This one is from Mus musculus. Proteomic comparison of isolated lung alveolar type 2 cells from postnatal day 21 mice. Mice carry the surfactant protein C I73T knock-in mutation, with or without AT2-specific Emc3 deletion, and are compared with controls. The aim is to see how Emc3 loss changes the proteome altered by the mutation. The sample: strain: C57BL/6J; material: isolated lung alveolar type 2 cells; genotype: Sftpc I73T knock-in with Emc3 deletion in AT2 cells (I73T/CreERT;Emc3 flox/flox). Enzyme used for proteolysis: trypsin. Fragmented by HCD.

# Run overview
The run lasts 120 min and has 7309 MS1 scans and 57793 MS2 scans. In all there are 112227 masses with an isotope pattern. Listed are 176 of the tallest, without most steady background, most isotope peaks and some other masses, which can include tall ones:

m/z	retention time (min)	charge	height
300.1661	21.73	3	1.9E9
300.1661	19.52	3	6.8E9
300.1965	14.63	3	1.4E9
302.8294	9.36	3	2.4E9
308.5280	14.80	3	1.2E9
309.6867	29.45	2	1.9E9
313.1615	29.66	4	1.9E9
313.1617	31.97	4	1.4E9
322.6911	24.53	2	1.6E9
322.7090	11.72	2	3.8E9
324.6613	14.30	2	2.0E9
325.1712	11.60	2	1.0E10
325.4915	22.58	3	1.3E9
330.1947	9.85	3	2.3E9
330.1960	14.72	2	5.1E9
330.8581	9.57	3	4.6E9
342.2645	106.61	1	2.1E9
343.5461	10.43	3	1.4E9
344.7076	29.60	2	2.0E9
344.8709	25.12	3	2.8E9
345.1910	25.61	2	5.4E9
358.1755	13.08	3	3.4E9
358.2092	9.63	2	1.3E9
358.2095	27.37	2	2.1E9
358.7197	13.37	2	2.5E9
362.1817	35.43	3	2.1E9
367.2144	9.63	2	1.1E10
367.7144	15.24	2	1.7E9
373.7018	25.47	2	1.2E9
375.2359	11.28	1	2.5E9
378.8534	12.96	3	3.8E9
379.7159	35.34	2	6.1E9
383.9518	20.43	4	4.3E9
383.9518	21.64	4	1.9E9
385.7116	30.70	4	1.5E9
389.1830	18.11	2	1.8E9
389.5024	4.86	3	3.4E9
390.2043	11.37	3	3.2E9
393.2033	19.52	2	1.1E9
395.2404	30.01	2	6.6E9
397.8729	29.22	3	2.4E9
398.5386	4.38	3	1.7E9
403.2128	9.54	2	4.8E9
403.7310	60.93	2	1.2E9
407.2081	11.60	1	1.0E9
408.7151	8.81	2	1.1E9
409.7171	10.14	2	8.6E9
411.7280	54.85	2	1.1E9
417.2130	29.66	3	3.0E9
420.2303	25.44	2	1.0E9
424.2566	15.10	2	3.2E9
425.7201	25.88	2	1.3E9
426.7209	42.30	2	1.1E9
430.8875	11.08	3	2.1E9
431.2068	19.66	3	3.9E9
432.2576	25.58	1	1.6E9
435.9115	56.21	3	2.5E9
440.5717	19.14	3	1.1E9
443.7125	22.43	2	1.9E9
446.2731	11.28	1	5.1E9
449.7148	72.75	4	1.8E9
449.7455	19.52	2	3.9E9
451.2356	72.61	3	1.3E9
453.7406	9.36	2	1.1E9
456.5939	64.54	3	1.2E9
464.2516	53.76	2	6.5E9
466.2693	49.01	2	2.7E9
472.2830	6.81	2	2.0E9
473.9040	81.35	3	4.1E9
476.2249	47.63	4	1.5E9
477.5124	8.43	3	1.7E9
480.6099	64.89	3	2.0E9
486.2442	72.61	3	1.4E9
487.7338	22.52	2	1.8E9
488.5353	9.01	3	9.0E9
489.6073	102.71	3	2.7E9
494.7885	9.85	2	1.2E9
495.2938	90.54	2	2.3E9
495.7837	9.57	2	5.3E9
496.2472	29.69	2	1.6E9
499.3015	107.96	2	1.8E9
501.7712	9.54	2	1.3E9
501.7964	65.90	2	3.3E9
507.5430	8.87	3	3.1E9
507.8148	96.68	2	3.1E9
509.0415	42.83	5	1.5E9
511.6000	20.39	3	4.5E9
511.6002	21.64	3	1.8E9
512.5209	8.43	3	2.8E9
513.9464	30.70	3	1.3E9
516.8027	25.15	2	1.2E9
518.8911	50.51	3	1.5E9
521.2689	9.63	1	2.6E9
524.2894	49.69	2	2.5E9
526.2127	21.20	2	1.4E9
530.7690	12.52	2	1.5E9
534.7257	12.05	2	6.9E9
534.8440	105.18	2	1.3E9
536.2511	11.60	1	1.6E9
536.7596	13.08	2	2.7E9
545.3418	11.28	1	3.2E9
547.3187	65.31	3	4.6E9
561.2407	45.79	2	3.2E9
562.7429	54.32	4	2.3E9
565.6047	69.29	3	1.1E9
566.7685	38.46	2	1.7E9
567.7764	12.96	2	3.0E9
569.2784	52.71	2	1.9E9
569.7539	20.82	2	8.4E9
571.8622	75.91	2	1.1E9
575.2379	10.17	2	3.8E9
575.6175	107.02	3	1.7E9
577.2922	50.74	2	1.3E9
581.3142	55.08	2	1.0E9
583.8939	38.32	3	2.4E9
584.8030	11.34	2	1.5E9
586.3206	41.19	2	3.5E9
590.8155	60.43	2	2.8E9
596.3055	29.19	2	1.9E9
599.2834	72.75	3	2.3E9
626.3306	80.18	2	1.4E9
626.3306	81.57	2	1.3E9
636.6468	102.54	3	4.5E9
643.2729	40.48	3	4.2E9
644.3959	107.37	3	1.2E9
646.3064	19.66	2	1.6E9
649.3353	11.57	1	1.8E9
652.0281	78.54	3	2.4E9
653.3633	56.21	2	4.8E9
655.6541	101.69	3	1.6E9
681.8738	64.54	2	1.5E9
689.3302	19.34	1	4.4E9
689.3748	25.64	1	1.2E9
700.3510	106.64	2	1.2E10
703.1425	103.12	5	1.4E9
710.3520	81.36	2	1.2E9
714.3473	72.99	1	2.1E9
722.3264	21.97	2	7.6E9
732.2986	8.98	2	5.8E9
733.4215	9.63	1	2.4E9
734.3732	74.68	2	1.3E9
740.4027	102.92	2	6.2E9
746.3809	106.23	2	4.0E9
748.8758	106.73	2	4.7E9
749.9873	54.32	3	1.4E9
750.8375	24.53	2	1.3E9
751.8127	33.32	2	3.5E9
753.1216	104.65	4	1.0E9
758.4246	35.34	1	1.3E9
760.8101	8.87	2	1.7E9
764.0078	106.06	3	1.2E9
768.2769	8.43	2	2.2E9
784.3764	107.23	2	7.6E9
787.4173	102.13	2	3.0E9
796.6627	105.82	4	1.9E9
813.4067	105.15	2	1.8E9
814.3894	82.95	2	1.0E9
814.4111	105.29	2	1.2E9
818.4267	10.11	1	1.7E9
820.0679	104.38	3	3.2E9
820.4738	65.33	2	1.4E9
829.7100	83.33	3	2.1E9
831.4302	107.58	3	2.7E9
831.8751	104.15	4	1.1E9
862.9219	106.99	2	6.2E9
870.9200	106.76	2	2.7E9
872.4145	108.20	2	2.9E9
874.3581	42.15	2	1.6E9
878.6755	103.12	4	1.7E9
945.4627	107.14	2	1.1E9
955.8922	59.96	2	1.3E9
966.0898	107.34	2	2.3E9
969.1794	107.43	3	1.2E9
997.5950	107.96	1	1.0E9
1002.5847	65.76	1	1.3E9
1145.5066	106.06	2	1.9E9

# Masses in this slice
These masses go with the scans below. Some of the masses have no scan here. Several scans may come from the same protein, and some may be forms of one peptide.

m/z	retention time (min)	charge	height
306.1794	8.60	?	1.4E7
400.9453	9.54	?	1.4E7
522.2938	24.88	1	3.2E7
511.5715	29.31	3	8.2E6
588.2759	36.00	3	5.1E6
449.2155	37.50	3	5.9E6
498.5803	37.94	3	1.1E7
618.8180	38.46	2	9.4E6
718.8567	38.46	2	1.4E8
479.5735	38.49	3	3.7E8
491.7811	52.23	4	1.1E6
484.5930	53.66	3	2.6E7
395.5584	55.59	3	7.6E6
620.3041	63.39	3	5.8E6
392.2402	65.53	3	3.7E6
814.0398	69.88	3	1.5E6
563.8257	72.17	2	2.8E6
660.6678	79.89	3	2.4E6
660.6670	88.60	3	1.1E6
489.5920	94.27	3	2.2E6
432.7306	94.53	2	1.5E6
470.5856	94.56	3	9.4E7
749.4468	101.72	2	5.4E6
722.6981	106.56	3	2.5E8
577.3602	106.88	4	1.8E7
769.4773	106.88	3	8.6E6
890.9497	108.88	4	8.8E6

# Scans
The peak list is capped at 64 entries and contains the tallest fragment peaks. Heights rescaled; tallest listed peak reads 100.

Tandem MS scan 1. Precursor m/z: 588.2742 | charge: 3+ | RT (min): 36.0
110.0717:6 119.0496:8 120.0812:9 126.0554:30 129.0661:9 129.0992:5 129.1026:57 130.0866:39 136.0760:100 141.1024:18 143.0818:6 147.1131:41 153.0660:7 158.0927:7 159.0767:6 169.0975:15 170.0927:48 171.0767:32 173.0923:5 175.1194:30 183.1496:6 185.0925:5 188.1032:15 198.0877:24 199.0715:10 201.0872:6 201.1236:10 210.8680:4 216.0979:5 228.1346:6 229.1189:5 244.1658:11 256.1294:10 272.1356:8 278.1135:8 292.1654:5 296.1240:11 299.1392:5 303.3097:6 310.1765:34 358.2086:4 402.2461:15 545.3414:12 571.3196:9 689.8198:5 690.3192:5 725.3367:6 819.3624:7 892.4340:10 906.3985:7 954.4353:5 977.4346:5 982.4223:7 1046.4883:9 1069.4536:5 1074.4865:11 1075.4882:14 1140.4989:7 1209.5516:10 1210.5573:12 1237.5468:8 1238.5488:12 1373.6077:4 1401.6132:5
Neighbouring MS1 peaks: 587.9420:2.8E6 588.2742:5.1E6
ID: not identified

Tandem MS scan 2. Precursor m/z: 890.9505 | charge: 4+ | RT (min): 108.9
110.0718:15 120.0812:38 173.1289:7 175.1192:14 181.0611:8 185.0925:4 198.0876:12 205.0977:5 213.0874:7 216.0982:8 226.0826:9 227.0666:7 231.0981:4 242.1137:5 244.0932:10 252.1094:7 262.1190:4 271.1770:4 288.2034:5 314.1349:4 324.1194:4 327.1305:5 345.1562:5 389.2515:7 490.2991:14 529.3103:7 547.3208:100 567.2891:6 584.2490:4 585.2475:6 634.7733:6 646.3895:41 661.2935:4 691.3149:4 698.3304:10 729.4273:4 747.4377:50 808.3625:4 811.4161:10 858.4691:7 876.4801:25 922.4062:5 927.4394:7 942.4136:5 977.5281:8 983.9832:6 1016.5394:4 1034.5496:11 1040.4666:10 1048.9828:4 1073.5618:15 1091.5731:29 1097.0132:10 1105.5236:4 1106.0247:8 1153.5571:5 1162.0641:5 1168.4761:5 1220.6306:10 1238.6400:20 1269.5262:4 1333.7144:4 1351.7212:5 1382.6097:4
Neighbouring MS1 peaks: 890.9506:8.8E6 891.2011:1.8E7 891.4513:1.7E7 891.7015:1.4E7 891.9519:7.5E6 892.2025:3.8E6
ID: QDPLSHFNMDTLLMTTHNLLFGGTETVGTTLR
Match probability: 0.99
Peaks accounted for:
ion	m/z
imm(H)	110.0718
imm(F)	120.0812
y(1)	175.1192
DP-CO internal	185.0925
FG internal	205.0977
DP internal	213.0874
a(2)	216.0982
b(2)-H2O	226.0826
b(2)-NH3	227.0666
TE internal	231.0981
b(2)	244.0932
HN internal	252.1094
FN internal	262.1190
y(2)-NH3	271.1770
y(2)	288.2034
b(3)-NH3	324.1194
y(3)	389.2515
y(4)	490.2991
y(5)-H2O	529.3103
y(5)	547.3208
b(10)-H2O²⁺	584.2490
b(11)-H2O²⁺	634.7733
y(6)	646.3895
b(6)-NH3	661.2935
b(12)-H2O²⁺	691.3149
y(7)-H2O	729.4273
y(7)	747.4377
b(7)-NH3	808.3625
y(8)	876.4801
b(8)-NH3	922.4062
y(9)	977.5281
y(10)-H2O	1016.5394
y(10)	1034.5496
b(18)-NH3²⁺	1040.4666
b(18)²⁺	1048.9828
y(11)-H2O	1073.5618
y(11)	1091.5731
b(19)-NH3²⁺	1097.0132
b(19)²⁺	1105.5236
b(19)²⁺ iso1	1106.0247
b(20)-NH3²⁺	1153.5571
b(20)²⁺	1162.0641
b(10)-NH3	1168.4761
y(12)-H2O	1220.6306
y(12)	1238.6400
b(11)-NH3	1269.5262
y(13)-H2O	1333.7144
y(13)	1351.7212
b(12)-NH3	1382.6097

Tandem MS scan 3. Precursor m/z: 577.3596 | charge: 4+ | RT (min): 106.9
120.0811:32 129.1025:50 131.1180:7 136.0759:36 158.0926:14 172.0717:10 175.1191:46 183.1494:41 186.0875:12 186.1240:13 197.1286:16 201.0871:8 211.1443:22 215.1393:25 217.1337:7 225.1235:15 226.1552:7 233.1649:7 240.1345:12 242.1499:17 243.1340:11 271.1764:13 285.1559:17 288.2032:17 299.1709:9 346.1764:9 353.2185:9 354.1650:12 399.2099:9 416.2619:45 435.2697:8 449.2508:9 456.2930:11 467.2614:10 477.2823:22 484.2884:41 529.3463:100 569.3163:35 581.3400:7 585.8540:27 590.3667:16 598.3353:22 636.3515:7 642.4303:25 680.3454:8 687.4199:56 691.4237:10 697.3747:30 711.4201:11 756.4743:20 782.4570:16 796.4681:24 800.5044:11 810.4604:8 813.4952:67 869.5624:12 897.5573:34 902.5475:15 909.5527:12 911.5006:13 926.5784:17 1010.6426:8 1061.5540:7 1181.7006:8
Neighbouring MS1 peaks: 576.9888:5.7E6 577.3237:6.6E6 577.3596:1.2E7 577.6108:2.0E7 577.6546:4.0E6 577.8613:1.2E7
ID: GKGQLPPGPKPLPILGNLLQLR
Match probability: 0.99
Peaks accounted for:
ion	m/z
y(1)-NH3	158.0926
y(1)	175.1191
b(2)	186.1240
y(2)-NH3	271.1764
LGN internal	285.1559
y(2)	288.2032
GQL internal	299.1709
y(3)	416.2619
a(5)	456.2930
b(5)-NH3	467.2614
PPGPK internal	477.2823
b(5)	484.2884
y(4)	529.3463
b(6)	581.3400
b(12)²⁺	585.8540
PGPKPL internal	590.3667
y(5)	642.4303
y(6)	756.4743
y(7)-NH3	796.4681
y(7)	813.4952
y(8)-NH3	909.5527
y(8)	926.5784

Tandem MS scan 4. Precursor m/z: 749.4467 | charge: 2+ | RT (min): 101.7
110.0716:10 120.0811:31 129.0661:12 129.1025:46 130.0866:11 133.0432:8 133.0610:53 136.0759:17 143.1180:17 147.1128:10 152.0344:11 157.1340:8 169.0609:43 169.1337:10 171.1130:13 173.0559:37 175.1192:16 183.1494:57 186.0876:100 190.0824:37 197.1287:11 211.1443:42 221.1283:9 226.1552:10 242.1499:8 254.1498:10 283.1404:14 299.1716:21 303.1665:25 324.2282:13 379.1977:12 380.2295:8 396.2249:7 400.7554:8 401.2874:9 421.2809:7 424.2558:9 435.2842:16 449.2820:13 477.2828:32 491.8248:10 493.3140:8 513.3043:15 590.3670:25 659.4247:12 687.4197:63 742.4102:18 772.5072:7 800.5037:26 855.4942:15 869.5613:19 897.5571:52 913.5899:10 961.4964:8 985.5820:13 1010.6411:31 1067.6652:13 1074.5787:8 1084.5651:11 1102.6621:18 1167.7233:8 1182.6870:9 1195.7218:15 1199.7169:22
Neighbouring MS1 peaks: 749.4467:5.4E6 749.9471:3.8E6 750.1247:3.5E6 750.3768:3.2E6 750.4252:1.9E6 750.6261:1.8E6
ID: GQLPPGPKPLPILGN
Match probability: 0.99
Peaks accounted for:
ion	m/z
y(1)	133.0610
b(2)-NH3	169.0609
y(2)-NH3	173.0559
b(2)	186.0876
y(2)	190.0824
b(3)	299.1716
y(3)	303.1665
LPI internal	324.2282
b(4)-NH3	379.1977
PGPK internal	380.2295
b(4)	396.2249
PLPI internal	421.2809
PPGPK internal	477.2828
y(5)	513.3043
PGPKPL internal	590.3670
b(10)	985.5820
y(11)	1102.6621
a(12)	1167.7233
y(12)-NH3	1182.6870
b(12)	1195.7218
y(12)	1199.7169

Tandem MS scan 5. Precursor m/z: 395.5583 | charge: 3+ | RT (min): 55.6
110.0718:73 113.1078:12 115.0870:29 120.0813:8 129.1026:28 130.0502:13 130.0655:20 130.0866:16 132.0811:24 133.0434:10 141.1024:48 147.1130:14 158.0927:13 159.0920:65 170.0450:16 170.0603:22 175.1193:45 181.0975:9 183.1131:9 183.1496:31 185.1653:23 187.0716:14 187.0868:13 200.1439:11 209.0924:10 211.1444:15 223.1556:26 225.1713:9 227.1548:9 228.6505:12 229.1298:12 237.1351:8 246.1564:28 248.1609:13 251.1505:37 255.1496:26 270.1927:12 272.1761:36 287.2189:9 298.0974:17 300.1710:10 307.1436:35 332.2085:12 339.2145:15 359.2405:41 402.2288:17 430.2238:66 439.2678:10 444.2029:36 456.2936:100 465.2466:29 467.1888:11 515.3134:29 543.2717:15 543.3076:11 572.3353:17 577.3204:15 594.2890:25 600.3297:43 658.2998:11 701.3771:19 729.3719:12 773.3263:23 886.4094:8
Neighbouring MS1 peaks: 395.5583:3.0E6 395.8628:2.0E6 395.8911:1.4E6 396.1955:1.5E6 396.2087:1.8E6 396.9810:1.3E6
ID: RLC(+57.02)LGEPLAR
Match probability: 0.99
Peaks accounted for:
ion	m/z
imm(C(cam))	133.0434
y(1)-NH3	158.0927
y(1)	175.1193
y(4)²⁺	228.6505
y(2)-NH3	229.1298
y(2)	246.1564
b(2)	270.1927
y(3)	359.2405
a(3)	402.2288
b(3)	430.2238
y(4)-NH3	439.2678
y(4)	456.2936
a(4)	515.3134
b(4)	543.3076
a(5)	572.3353
b(5)	600.3297
a(6)	701.3771
b(6)	729.3719

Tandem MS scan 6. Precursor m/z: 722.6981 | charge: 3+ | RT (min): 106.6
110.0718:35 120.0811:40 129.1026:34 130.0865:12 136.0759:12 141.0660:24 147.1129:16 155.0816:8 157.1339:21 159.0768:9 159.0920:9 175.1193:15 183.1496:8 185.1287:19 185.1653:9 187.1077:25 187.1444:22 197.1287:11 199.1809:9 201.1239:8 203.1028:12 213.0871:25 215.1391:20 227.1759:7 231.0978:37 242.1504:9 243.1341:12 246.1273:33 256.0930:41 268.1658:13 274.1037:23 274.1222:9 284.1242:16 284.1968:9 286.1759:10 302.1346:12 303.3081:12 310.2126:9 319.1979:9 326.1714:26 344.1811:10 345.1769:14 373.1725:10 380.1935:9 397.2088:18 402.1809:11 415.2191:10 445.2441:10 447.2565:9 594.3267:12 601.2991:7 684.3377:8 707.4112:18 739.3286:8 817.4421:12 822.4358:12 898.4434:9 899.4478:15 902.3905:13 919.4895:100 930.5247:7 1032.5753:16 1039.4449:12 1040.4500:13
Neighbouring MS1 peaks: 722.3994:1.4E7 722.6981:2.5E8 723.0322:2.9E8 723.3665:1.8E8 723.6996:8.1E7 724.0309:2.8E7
ID: GTDVITLLNTVHYDSDQFK
Match probability: 0.90
Peaks accounted for:
ion	m/z
imm(H)	110.0718
imm(F)	120.0811
y(1)-H2O	129.1026
y(1)-NH3	130.0865
imm(Y)	136.0759
b(2)-H2O	141.0660
y(1)	147.1129
b(2)	159.0768
b(3)-H2O	256.0930
b(3)	274.1037
a(4)	345.1769
b(4)	373.1725
y(6)	739.3286
y(7)	902.3905
y(8)	1039.4449
y(8) iso1	1040.4500

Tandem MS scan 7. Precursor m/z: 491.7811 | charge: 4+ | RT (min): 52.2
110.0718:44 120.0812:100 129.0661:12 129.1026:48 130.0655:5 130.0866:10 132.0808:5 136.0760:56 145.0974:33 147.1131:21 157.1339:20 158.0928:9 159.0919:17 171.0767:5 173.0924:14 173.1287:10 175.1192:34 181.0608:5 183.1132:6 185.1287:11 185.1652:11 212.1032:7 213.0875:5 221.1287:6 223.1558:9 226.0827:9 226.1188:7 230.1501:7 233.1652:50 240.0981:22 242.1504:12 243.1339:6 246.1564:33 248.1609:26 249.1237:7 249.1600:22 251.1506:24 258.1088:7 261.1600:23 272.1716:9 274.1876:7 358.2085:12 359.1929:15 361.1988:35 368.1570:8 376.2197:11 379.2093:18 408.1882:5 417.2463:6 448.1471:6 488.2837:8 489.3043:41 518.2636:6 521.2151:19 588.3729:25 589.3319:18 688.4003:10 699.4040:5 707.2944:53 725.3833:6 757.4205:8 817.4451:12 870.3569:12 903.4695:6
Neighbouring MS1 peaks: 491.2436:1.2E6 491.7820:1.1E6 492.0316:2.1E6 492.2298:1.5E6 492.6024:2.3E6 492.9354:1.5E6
ID: TAALVLHGQKQEVTALER
Match probability: 0.90
Peaks accounted for:
ion	m/z
imm(H)	110.0718
a(2)	145.0974
y(1)-NH3	158.0928
b(2)	173.0924
y(1)	175.1192
b(3)-H2O	226.1188
y(3)	417.2463
y(4)	488.2837
y(5)	589.3319
y(6)	688.4003
y(7)	817.4451

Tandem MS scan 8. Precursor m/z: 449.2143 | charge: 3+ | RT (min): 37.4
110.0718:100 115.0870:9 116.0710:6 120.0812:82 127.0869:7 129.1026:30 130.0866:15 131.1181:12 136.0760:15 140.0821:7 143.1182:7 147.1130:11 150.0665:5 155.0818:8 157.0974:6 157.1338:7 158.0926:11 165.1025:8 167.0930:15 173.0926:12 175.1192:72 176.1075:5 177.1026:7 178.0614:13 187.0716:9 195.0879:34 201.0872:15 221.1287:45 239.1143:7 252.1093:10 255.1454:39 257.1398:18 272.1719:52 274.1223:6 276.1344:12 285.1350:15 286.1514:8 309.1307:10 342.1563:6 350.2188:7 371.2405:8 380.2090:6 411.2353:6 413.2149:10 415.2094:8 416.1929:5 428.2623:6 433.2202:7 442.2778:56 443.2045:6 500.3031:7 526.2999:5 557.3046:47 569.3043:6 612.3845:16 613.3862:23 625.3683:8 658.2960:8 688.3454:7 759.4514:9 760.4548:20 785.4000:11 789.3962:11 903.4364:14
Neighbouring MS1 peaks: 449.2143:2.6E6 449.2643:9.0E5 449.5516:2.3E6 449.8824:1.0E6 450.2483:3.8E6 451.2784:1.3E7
ID: TFGHNTMDAVPR
Match probability: 0.90
Peaks accounted for:
ion	m/z
imm(H)	110.0718
imm(F)	120.0812
y(1)-NH3	158.0926
GH-CO internal	167.0930
y(1)	175.1192
DA internal	187.0716
GH internal	195.0879
a(2)	221.1287
HN internal	252.1093
y(2)-NH3	255.1454
y(2)	272.1719
GHN internal	309.1307
FGH internal	342.1563
y(3)	371.2405
a(4)	415.2094
y(4)	442.2778
b(4)	443.2045
y(5)	557.3046
b(6)	658.2960
y(6)	688.3454
y(7)	789.3962
y(8)	903.4364

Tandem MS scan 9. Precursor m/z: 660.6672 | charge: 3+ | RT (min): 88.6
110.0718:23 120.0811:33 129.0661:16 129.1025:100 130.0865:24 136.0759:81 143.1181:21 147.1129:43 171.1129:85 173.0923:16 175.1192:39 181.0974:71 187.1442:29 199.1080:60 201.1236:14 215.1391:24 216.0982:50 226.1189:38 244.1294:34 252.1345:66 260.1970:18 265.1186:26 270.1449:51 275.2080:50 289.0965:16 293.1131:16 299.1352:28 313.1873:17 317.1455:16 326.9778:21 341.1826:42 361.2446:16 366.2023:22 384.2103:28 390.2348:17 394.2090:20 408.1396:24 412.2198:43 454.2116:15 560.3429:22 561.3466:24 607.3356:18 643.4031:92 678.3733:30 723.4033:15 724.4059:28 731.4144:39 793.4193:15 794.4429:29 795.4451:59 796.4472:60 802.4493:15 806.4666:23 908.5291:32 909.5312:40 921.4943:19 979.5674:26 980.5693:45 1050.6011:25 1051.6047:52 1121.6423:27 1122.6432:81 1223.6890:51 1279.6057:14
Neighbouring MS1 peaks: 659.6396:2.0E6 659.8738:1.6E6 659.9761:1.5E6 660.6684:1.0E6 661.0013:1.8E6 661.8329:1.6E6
ID: TNTLAVTGGEDDKAFVWR
Match probability: 0.90
Peaks accounted for:
ion	m/z
imm(F)	120.0811
y(1)	175.1192
b(2)	216.0982
b(3)-H2O	299.1352
b(3)	317.1455
b(4)-H2O	412.2198
y(4)	607.3356
y(5)	678.3733
y(6)	806.4666
y(7)	921.4943
y(11)	1279.6057

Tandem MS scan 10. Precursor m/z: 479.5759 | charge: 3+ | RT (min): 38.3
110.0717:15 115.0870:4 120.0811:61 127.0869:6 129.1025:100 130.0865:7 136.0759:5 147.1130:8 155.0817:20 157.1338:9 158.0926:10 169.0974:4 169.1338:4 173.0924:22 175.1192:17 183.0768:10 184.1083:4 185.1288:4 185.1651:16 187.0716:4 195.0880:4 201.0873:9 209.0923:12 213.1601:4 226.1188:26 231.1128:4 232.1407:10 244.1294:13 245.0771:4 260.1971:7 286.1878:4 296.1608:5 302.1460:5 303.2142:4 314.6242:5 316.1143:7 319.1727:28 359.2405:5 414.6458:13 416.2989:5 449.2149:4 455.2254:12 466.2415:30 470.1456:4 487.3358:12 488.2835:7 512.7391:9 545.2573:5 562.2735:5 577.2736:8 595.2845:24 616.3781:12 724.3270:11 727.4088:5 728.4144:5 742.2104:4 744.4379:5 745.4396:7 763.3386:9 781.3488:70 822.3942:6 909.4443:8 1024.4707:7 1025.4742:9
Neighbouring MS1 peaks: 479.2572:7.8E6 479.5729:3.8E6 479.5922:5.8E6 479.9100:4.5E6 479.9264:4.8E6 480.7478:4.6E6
ID: EALVDKGEEFSGR
Match probability: 0.99
Peaks accounted for:
ion	m/z
imm(F)	120.0811
AL-CO internal	157.1338
y(1)-NH3	158.0926
a(2)	173.0924
y(1)	175.1192
b(2)-H2O	183.0768
AL internal	185.1288
LV-CO internal	185.1651
GE internal	187.0716
b(2)	201.0873
LV internal	213.1601
y(2)	232.1407
DK internal	244.1294
b(3)-H2O	296.1608
y(3)-NH3	302.1460
GEE internal	316.1143
y(3)	319.1727
y(4)-NH3	449.2149
y(8)²⁺	455.2254
y(4)	466.2415
y(9)²⁺	512.7391
y(10)²⁺	562.2735
y(5)-H2O	577.2736
y(5)	595.2845
y(6)	724.3270
y(7)-H2O	763.3386
y(7)	781.3488
y(8)	909.4443
y(9)	1024.4707
y(9) iso1	1025.4742

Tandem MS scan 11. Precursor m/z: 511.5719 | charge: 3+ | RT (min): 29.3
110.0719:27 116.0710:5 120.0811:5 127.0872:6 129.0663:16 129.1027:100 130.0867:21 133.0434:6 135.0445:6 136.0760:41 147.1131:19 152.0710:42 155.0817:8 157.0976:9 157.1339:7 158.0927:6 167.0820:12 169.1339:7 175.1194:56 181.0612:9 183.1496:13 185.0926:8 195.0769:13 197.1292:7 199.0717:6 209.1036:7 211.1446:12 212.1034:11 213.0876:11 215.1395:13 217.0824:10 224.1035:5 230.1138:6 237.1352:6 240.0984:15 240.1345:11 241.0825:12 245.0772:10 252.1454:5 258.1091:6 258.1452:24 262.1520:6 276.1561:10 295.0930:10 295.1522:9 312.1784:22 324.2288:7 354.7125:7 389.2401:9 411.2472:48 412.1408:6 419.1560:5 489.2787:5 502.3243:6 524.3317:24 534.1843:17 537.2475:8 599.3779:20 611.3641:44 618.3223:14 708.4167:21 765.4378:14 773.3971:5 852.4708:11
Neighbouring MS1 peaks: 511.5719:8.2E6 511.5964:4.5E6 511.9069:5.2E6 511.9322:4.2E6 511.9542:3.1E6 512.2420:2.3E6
ID: KDYSQYEENISR selected as M+1
Match probability: 0.50
Could also be: KDYSQ(+0.98)YEENISR - 0.05
Peaks accounted for (top candidate):
ion	m/z
imm(Y)	136.0760
y(1)-NH3	158.0927
y(1)	175.1194
y(2)	262.1520
y(4)	489.2787
y(5)	618.3223

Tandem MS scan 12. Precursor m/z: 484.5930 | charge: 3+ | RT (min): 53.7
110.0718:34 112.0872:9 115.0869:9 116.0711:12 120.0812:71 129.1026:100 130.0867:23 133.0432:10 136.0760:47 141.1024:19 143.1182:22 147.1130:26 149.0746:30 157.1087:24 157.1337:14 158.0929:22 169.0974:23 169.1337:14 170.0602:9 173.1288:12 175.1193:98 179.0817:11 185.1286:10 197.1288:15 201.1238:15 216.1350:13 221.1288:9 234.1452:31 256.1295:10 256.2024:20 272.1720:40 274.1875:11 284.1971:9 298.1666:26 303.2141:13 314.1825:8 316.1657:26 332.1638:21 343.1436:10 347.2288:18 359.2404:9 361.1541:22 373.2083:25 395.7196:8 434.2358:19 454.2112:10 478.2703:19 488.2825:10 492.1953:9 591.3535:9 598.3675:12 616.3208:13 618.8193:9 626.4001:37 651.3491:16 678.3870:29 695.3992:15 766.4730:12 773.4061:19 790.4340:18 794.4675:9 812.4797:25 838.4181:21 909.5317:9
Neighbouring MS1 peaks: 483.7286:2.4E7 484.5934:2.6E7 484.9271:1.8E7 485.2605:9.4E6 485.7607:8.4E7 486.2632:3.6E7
ID: KSPAFMPFSAGRR
Match probability: 0.90
Peaks accounted for:
ion	m/z
imm(R-NH3)	112.0872
imm(F)	120.0812
y(1)-H2O	157.1087
y(1)-NH3	158.0929
y(1)	175.1193
b(2)	216.1350
y(7)²⁺	395.7196
y(11)²⁺	618.8193
y(7)-NH3	773.4061
y(7)	790.4340

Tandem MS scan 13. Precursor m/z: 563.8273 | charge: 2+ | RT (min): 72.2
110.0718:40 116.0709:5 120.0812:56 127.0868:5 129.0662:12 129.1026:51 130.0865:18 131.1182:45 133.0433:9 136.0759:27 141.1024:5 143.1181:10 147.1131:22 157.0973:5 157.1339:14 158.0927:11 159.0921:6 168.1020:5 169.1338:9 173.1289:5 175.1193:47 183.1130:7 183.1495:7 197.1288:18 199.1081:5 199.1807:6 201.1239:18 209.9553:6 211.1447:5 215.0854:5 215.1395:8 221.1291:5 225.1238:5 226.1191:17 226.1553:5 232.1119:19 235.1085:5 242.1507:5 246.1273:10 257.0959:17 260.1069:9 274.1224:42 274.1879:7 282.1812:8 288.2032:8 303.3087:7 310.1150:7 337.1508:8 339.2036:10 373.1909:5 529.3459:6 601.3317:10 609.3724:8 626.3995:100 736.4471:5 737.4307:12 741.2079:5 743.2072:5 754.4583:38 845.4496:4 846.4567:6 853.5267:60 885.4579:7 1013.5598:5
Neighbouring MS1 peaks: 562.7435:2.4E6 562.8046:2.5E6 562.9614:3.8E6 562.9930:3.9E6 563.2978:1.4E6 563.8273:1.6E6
ID: LC(+57.02)VQPQLLR
Match probability: 0.99
Peaks accounted for:
ion	m/z
imm(C(cam))	133.0433
y(1)-NH3	158.0927
y(1)	175.1193
a(2)	246.1273
b(2)	274.1224
y(2)	288.2032
PQL internal	339.2036
b(3)	373.1909
y(4)	529.3459
y(5)-NH3	609.3724
y(5)	626.3995
y(6)-NH3	737.4307
y(6)	754.4583
y(7)	853.5267
y(8)	1013.5598

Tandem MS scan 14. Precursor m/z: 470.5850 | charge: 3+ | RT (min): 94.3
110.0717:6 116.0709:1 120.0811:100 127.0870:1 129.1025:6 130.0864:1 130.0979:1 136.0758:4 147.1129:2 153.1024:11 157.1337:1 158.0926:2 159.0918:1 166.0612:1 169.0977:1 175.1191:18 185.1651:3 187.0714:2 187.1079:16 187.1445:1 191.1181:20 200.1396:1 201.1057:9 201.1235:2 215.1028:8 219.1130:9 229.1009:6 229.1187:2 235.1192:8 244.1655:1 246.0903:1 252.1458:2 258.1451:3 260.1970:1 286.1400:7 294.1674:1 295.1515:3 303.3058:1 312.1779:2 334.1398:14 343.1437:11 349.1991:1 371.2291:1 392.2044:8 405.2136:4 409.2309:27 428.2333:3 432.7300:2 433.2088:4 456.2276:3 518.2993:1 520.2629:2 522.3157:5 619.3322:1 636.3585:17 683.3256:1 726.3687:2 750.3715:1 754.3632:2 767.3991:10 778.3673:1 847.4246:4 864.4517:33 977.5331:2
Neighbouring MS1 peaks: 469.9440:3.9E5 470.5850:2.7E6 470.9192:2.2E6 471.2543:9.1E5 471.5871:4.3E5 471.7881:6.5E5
ID: FADVIPMNLPHR
Match probability: 0.99
Peaks accounted for:
ion	m/z
imm(H)	110.0717
imm(F)	120.0811
y(1)-NH3	158.0926
y(1)	175.1191
AD internal	187.0714
DV-CO internal	187.1079
a(2)	191.1181
PM-CO internal	201.1057
DV internal	215.1028
b(2)	219.1130
PM internal	229.1009
PH internal	235.1192
MN internal	246.0903
ADV internal	286.1400
y(2)-H2O	294.1674
y(2)-NH3	295.1515
y(2)	312.1779
b(3)	334.1398
PMN internal	343.1437
y(3)-NH3	392.2044
a(4)	405.2136
y(3)	409.2309
y(7)²⁺	432.7300
b(4)	433.2088
IPMN internal	456.2276
y(4)	522.3157
y(5)-NH3	619.3322
y(5)	636.3585
y(6)-NH3	750.3715
y(6)	767.3991
y(7)-NH3	847.4246
y(7)	864.4517
y(8)	977.5331

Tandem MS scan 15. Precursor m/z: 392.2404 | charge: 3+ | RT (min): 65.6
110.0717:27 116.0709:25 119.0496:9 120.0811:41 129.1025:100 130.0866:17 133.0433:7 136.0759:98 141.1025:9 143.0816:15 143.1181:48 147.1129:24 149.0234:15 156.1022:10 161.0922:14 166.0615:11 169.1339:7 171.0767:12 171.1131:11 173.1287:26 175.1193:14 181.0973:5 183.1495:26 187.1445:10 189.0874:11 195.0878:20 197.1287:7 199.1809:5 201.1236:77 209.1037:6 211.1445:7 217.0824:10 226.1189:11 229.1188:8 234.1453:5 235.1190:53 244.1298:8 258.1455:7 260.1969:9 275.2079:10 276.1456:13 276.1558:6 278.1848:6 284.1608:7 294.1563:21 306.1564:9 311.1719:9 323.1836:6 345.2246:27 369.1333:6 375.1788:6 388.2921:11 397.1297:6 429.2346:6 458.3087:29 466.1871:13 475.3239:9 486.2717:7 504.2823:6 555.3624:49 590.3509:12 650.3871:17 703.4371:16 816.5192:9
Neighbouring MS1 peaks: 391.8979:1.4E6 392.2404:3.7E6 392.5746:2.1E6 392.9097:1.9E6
ID: AVSTLIDSLKK
Match probability: 0.99
Peaks accounted for:
ion	m/z
y(1)-H2O	129.1025
y(1)-NH3	130.0866
a(2)	143.1181
y(1)	147.1129
b(2)	171.1131
b(3)	258.1455
y(2)	275.2079
y(3)	388.2921
y(4)	475.3239
y(5)	590.3509
y(6)	703.4371
y(7)	816.5192

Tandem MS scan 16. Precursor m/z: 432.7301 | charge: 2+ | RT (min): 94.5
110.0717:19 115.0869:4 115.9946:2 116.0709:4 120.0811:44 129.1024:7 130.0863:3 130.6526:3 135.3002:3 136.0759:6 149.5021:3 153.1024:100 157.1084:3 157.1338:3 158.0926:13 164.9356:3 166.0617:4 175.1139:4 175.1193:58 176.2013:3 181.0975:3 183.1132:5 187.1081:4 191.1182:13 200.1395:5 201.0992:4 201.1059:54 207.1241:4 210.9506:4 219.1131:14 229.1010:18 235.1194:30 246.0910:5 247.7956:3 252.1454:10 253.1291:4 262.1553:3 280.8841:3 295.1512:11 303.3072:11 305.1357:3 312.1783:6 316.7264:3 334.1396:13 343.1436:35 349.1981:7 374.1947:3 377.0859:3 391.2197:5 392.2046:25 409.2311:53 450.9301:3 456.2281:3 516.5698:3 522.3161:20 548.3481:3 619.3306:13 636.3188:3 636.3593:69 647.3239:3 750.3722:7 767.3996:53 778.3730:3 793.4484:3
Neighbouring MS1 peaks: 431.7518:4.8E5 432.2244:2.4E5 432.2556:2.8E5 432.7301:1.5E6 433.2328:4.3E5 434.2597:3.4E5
Relative to scan 14, the neutral mass is about 545.29 Da lighter. The two peak together, so the shorter may have broken off the longer in the ion source. The peaks in common include that scan's y(1), y(2), y(3), y(4), y(5) and y(6).
ID: PMNLPHR
Match probability: 0.99
Peaks accounted for:
ion	m/z
imm(H)	110.0717
y(1)-H2O	157.1084
y(1)-NH3	158.0926
y(1)	175.1193
a(2)	201.1059
PH-CO internal	207.1241
b(2)	229.1010
PH internal	235.1194
MN internal	246.0910
y(2)-NH3	295.1512
y(2)	312.1783
b(3)	343.1436
y(3)-H2O	391.2197
y(3)-NH3	392.2046
y(3)	409.2311
b(4)	456.2281
y(4)	522.3161
y(5)-NH3	619.3306
y(5)	636.3593
y(6)-NH3	750.3722
y(6)	767.3996

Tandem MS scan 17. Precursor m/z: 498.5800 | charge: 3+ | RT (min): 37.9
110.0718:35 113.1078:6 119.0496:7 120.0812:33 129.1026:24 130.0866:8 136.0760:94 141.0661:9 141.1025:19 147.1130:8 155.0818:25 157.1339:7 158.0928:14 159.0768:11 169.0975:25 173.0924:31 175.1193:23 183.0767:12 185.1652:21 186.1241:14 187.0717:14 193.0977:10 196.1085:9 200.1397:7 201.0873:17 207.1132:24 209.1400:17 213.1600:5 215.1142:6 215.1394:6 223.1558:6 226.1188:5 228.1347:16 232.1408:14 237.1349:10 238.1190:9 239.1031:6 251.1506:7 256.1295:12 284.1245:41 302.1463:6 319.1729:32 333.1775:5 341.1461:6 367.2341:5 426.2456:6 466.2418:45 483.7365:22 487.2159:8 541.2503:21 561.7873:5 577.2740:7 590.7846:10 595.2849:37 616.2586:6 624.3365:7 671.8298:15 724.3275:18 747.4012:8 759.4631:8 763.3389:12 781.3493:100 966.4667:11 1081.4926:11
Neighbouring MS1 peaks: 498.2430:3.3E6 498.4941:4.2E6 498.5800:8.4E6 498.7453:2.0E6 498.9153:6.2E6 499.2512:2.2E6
Compared with scan 10, the neutral mass is about 57.01 Da heavier. Recurring here: that scan's b(2), y(1), y(2), y(3), y(4), y(5), y(6) and y(7). Moved by the same mass, divided by the ion's charge: that scan's y(8) to 966.4667, y(8)²⁺ to 483.7365, y(9) to 1081.4926, y(9)²⁺ to 541.2503, y(10)²⁺ to 590.7846.
ID: EALVDK(+57.02)GEEFSGR
Match probability: 0.90
Peaks accounted for:
ion	m/z
imm(F)	120.0812
y(1)-NH3	158.0928
GE-CO internal	159.0768
a(2)	173.0924
y(1)	175.1193
b(2)-H2O	183.0767
LV-CO internal	185.1652
GE internal	187.0717
b(2)	201.0873
LV internal	213.1600
y(2)-NH3	215.1142
y(2)	232.1408
y(3)-NH3	302.1463
y(3)	319.1729
y(4)	466.2418
y(8)²⁺	483.7365
DK(+57.02)GE internal	487.2159
y(9)²⁺	541.2503
y(5)-H2O	577.2740
y(10)²⁺	590.7846
y(5)	595.2849
y(6)	724.3275
y(7)-H2O	763.3389
y(7)	781.3493
y(8)	966.4667
y(9)	1081.4926

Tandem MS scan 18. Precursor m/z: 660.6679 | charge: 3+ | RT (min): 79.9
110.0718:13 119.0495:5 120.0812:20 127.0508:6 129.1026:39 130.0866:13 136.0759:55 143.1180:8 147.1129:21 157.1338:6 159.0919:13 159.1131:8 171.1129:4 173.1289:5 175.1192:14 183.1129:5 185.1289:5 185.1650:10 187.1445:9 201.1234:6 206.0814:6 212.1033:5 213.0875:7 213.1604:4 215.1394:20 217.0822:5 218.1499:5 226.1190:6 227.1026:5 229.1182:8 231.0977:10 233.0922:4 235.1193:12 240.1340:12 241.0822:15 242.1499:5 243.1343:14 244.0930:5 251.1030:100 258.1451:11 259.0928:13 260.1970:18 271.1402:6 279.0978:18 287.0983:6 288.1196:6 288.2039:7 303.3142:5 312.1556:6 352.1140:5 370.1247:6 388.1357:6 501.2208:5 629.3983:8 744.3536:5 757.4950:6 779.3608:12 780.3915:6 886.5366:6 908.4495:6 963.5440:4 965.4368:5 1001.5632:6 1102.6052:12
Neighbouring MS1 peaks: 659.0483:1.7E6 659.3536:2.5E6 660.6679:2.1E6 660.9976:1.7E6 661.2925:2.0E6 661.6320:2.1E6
ID: DYIEEEVTDEKGNVVLK
Match probability: 0.99
Peaks accounted for:
ion	m/z
y(1)-H2O	129.1026
y(1)-NH3	130.0866
imm(Y)	136.0759
y(1)	147.1129
a(2)	251.1030
y(2)	260.1970
GNV internal	271.1402
b(2)	279.0978
EEE-H2O internal	370.1247
EEE internal	388.1357
IEEE internal	501.2208
y(6)	629.3983
y(7)	757.4950
y(8)	886.5366
y(9)	1001.5632
y(10)	1102.6052

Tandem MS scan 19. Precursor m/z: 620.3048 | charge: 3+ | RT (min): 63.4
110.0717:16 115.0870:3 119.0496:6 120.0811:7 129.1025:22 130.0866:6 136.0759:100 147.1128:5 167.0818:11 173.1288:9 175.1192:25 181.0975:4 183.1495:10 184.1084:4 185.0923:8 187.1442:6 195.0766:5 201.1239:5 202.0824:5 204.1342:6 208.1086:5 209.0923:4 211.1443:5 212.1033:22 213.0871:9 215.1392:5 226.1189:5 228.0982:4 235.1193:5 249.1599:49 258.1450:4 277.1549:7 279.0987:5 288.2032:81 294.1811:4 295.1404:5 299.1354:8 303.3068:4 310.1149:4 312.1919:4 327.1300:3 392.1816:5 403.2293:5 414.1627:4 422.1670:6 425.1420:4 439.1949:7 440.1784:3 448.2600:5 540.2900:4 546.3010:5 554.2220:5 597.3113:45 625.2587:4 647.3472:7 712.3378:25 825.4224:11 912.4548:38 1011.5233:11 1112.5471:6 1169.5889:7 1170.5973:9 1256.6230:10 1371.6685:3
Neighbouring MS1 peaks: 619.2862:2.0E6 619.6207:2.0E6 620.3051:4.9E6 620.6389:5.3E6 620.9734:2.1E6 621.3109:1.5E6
ID: LYDPNSGTVSLDGHDIR
Match probability: 0.99
Peaks accounted for:
ion	m/z
imm(H)	110.0717
imm(Y)	136.0759
TV-CO internal	173.1288
y(1)	175.1192
PN-CO internal	184.1084
DP-CO internal	185.0923
TV internal	201.1239
NS internal	202.0824
PN internal	212.1033
DP internal	213.0871
a(2)	249.1599
GTV internal	258.1450
b(2)	277.1549
YD internal	279.0987
y(2)	288.2032
PNS internal	299.1354
DGH internal	310.1149
DPN internal	327.1300
b(3)	392.1816
y(3)	403.2293
DPNS internal	414.1627
DGHD internal	425.1420
y(4)	540.2900
y(5)	597.3113
y(6)	712.3378
y(7)	825.4224
y(8)	912.4548
y(9)	1011.5233
y(11)	1169.5889
y(11) iso1	1170.5973
y(12)	1256.6230

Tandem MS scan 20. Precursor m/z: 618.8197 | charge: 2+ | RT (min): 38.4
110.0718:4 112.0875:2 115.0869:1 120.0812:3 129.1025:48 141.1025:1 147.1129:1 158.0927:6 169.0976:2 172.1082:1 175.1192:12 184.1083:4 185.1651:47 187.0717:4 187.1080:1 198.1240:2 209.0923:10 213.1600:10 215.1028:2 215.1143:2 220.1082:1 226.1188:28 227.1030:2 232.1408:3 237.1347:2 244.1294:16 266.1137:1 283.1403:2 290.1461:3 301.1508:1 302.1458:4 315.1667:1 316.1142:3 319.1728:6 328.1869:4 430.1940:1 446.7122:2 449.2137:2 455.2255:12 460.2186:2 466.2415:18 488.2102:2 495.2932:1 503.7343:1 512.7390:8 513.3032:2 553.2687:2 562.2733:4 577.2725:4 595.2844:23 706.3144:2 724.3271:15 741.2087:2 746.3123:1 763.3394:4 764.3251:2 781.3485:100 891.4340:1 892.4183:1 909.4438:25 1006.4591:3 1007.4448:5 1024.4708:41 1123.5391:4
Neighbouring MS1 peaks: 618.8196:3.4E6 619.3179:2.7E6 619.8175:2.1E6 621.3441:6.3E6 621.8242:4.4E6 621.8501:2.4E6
Compared with scan 10, this peptide measures about 200.08 Da lighter. The two peak together, so the shorter may have broken off the longer in the ion source. The peaks in common include that scan's y(5), y(6), y(7), y(8), y(8)²⁺, y(9), y(9)²⁺ and y(10)²⁺.
ID: LVDKGEEFSGR
Match probability: 0.99
Peaks accounted for:
ion	m/z
imm(R-NH3)	112.0875
imm(F)	120.0812
y(1)-NH3	158.0927
y(1)	175.1192
a(2)	185.1651
GE internal	187.0717
VD-CO internal	187.1080
b(2)	213.1600
VD internal	215.1028
y(2)-NH3	215.1143
y(2)	232.1408
DK internal	244.1294
DKG internal	301.1508
y(3)-NH3	302.1458
KGE internal	315.1667
GEE internal	316.1142
y(3)	319.1728
b(3)	328.1869
DKGE internal	430.1940
y(8)-NH3²⁺	446.7122
y(4)-NH3	449.2137
y(8)²⁺	455.2255
y(4)	466.2415
b(5)-H2O	495.2932
y(9)-H2O²⁺	503.7343
y(9)²⁺	512.7390
b(5)	513.3032
y(10)-H2O²⁺	553.2687
y(10)²⁺	562.2733
y(5)-H2O	577.2725
y(5)	595.2844
y(6)-H2O	706.3144
y(6)	724.3271
y(7)-H2O	763.3394
y(7)-NH3	764.3251
y(7)	781.3485
y(8)-H2O	891.4340
y(8)-NH3	892.4183
y(8)	909.4438
y(9)-H2O	1006.4591
y(9)-NH3	1007.4448
y(9)	1024.4708
y(10)	1123.5391

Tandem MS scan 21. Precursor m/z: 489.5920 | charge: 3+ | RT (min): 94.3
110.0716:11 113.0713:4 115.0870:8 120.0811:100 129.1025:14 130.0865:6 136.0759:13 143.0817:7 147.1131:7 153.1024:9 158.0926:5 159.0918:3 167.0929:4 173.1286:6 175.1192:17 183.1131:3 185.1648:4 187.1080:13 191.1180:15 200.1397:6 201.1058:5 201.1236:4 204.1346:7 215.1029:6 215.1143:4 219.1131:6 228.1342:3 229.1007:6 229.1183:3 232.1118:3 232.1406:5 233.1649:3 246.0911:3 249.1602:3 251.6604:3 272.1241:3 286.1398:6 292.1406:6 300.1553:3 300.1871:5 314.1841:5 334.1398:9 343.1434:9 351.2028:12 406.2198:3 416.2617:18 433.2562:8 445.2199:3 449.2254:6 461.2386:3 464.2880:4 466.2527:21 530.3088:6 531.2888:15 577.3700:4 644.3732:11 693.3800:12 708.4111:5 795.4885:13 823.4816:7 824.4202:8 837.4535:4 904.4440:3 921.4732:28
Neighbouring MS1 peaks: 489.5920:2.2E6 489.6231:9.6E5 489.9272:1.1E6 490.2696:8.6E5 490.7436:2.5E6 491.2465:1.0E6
Relative to scan 14, this peptide measures about 57.02 Da heavier. The peaks in common include that scan's b(2), b(3) and y(1). Moved by the same mass, divided by the ion's charge: that scan's y(3) to 466.2527, y(5) to 693.3800, y(6) to 824.4202, y(7) to 921.4732, y(7)²⁺ to 461.2386.
ID: FADVIPMNLPH(+57.02)R
Match probability: 0.70
Peaks accounted for:
ion	m/z
imm(H)	110.0716
imm(F)	120.0811
y(1)-NH3	158.0926
y(1)	175.1192
DV-CO internal	187.1080
a(2)	191.1180
NL-CO internal	200.1397
PM-CO internal	201.1058
DV internal	215.1029
b(2)	219.1131
NL internal	228.1342
PM internal	229.1007
MN internal	246.0911
ADV internal	286.1398
PH(+57.02) internal	292.1406
b(3)	334.1398
PMN internal	343.1434
y(3)-NH3	449.2254
y(7)²⁺	461.2386
y(3)	466.2527
y(5)	693.3800
y(6)	824.4202
y(7)-NH3	904.4440
y(7)	921.4732

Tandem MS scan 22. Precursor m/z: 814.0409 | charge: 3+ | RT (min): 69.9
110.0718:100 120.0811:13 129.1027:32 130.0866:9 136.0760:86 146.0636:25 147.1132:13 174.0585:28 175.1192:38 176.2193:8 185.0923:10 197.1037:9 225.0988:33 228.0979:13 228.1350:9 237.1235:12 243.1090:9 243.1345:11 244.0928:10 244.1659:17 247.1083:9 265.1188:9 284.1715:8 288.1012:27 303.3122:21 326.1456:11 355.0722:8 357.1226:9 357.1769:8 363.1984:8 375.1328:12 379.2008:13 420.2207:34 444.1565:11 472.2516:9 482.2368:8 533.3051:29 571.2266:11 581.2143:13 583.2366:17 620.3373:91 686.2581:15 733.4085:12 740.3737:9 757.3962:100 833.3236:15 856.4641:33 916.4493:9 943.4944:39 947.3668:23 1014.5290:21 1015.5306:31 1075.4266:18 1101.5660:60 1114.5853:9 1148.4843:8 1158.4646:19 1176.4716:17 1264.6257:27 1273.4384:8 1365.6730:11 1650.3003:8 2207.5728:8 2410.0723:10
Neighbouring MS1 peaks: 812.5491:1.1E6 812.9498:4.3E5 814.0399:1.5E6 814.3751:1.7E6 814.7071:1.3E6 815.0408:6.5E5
ID: (+42.01)-MNSSHSFNQTYSASVHSLGSTR
Match probability: 0.99
Peaks accounted for:
ion	m/z
imm(H)	110.0718
imm(F)	120.0811
imm(Y)	136.0760
a(1)	146.0636
b(1)	174.0585
y(1)	175.1192
SH-CO internal	197.1037
SH internal	225.0988
TY-CO internal	237.1235
NQ internal	243.1090
TY-H2O internal	247.1083
TY internal	265.1188
b(2)	288.1012
b(3)-H2O	357.1226
y(3)	363.1984
b(3)	375.1328
y(7)²⁺	379.2008
y(4)	420.2207
b(4)-H2O	444.1565
y(9)²⁺	472.2516
y(5)	533.3051
b(5)-H2O	581.2143
y(6)	620.3373
b(6)	686.2581
y(7)-NH3	740.3737
y(7)	757.3962
b(7)	833.3236
y(8)	856.4641
y(9)	943.4944
b(8)	947.3668
y(10)	1014.5290
b(9)	1075.4266
y(11)	1101.5660
a(10)	1148.4843
b(10)-H2O	1158.4646
b(10)	1176.4716
y(12)	1264.6257
y(13)	1365.6730

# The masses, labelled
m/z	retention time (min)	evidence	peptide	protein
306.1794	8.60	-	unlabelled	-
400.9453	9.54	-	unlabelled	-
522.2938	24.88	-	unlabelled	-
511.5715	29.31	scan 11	KDYSQYEENISR selected as M+1 (uncertain)	Krt23 (or a close relative), a contaminant, if the peptide is right
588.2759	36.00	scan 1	unlabelled	-
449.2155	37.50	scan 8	TFGHNTMDAVPR	Slc12a2
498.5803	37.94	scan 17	EALVDK(+57.02)GEEFSGR	Cyp2f2
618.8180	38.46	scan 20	LVDKGEEFSGR	Cyp2f2
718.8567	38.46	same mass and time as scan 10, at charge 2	EALVDKGEEFSGR	Cyp2f2
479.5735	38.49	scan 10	EALVDKGEEFSGR	Cyp2f2
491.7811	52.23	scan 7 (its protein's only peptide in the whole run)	TAALVLHGQKQEVTALER	Fam114a2 (rests on one peptide)
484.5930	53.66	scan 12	KSPAFMPFSAGRR	Cyp2f2
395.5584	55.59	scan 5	RLC(+57.02)LGEPLAR	Cyp2f2
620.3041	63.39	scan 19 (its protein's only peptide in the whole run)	LYDPNSGTVSLDGHDIR	Abcb10 (rests on one peptide)
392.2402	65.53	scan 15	AVSTLIDSLKK	Mon2
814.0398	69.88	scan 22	(+42.01)-MNSSHSFNQTYSASVHSLGSTR	Krt23 (or a close relative), a contaminant
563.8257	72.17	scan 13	LC(+57.02)VQPQLLR	Mon2
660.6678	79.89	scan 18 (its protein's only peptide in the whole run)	DYIEEEVTDEKGNVVLK	Rab3gap1 (rests on one peptide)
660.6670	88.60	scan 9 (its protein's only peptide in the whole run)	TNTLAVTGGEDDKAFVWR	Aamp (rests on one peptide)
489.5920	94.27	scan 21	FADVIPMNLPH(+57.02)R (uncertain)	Cyp2f2, if the peptide is right
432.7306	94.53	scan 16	PMNLPHR	Cyp2f2
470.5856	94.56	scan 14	FADVIPMNLPHR	Cyp2f2
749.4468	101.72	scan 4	GQLPPGPKPLPILGN	Cyp2f2
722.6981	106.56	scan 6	GTDVITLLNTVHYDSDQFK	Cyp2f2
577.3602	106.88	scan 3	GKGQLPPGPKPLPILGNLLQLR	Cyp2f2
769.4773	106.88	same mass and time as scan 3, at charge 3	GKGQLPPGPKPLPILGNLLQLR	Cyp2f2
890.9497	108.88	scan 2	QDPLSHFNMDTLLMTTHNLLFGGTETVGTTLR	Cyp2f2

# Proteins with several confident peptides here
- Scans 2, 3, 4, 5, 6, 10, 12, 14, 16, 17 and 20: 10 peptides of Cytochrome P450 2F2 (Cyp2f2, P33267). These scans cover residues 26-47, 86-98, 277-308, 359-370, 385-403 and 422-443 of its 491 residues. Scan 21 may belong here too.
- Scans 13 and 15: 2 peptides of Protein MON2 homolog (Mon2, Q80TL7). These scans cover residues 361-369 and 1646-1656 of its 1715 residues.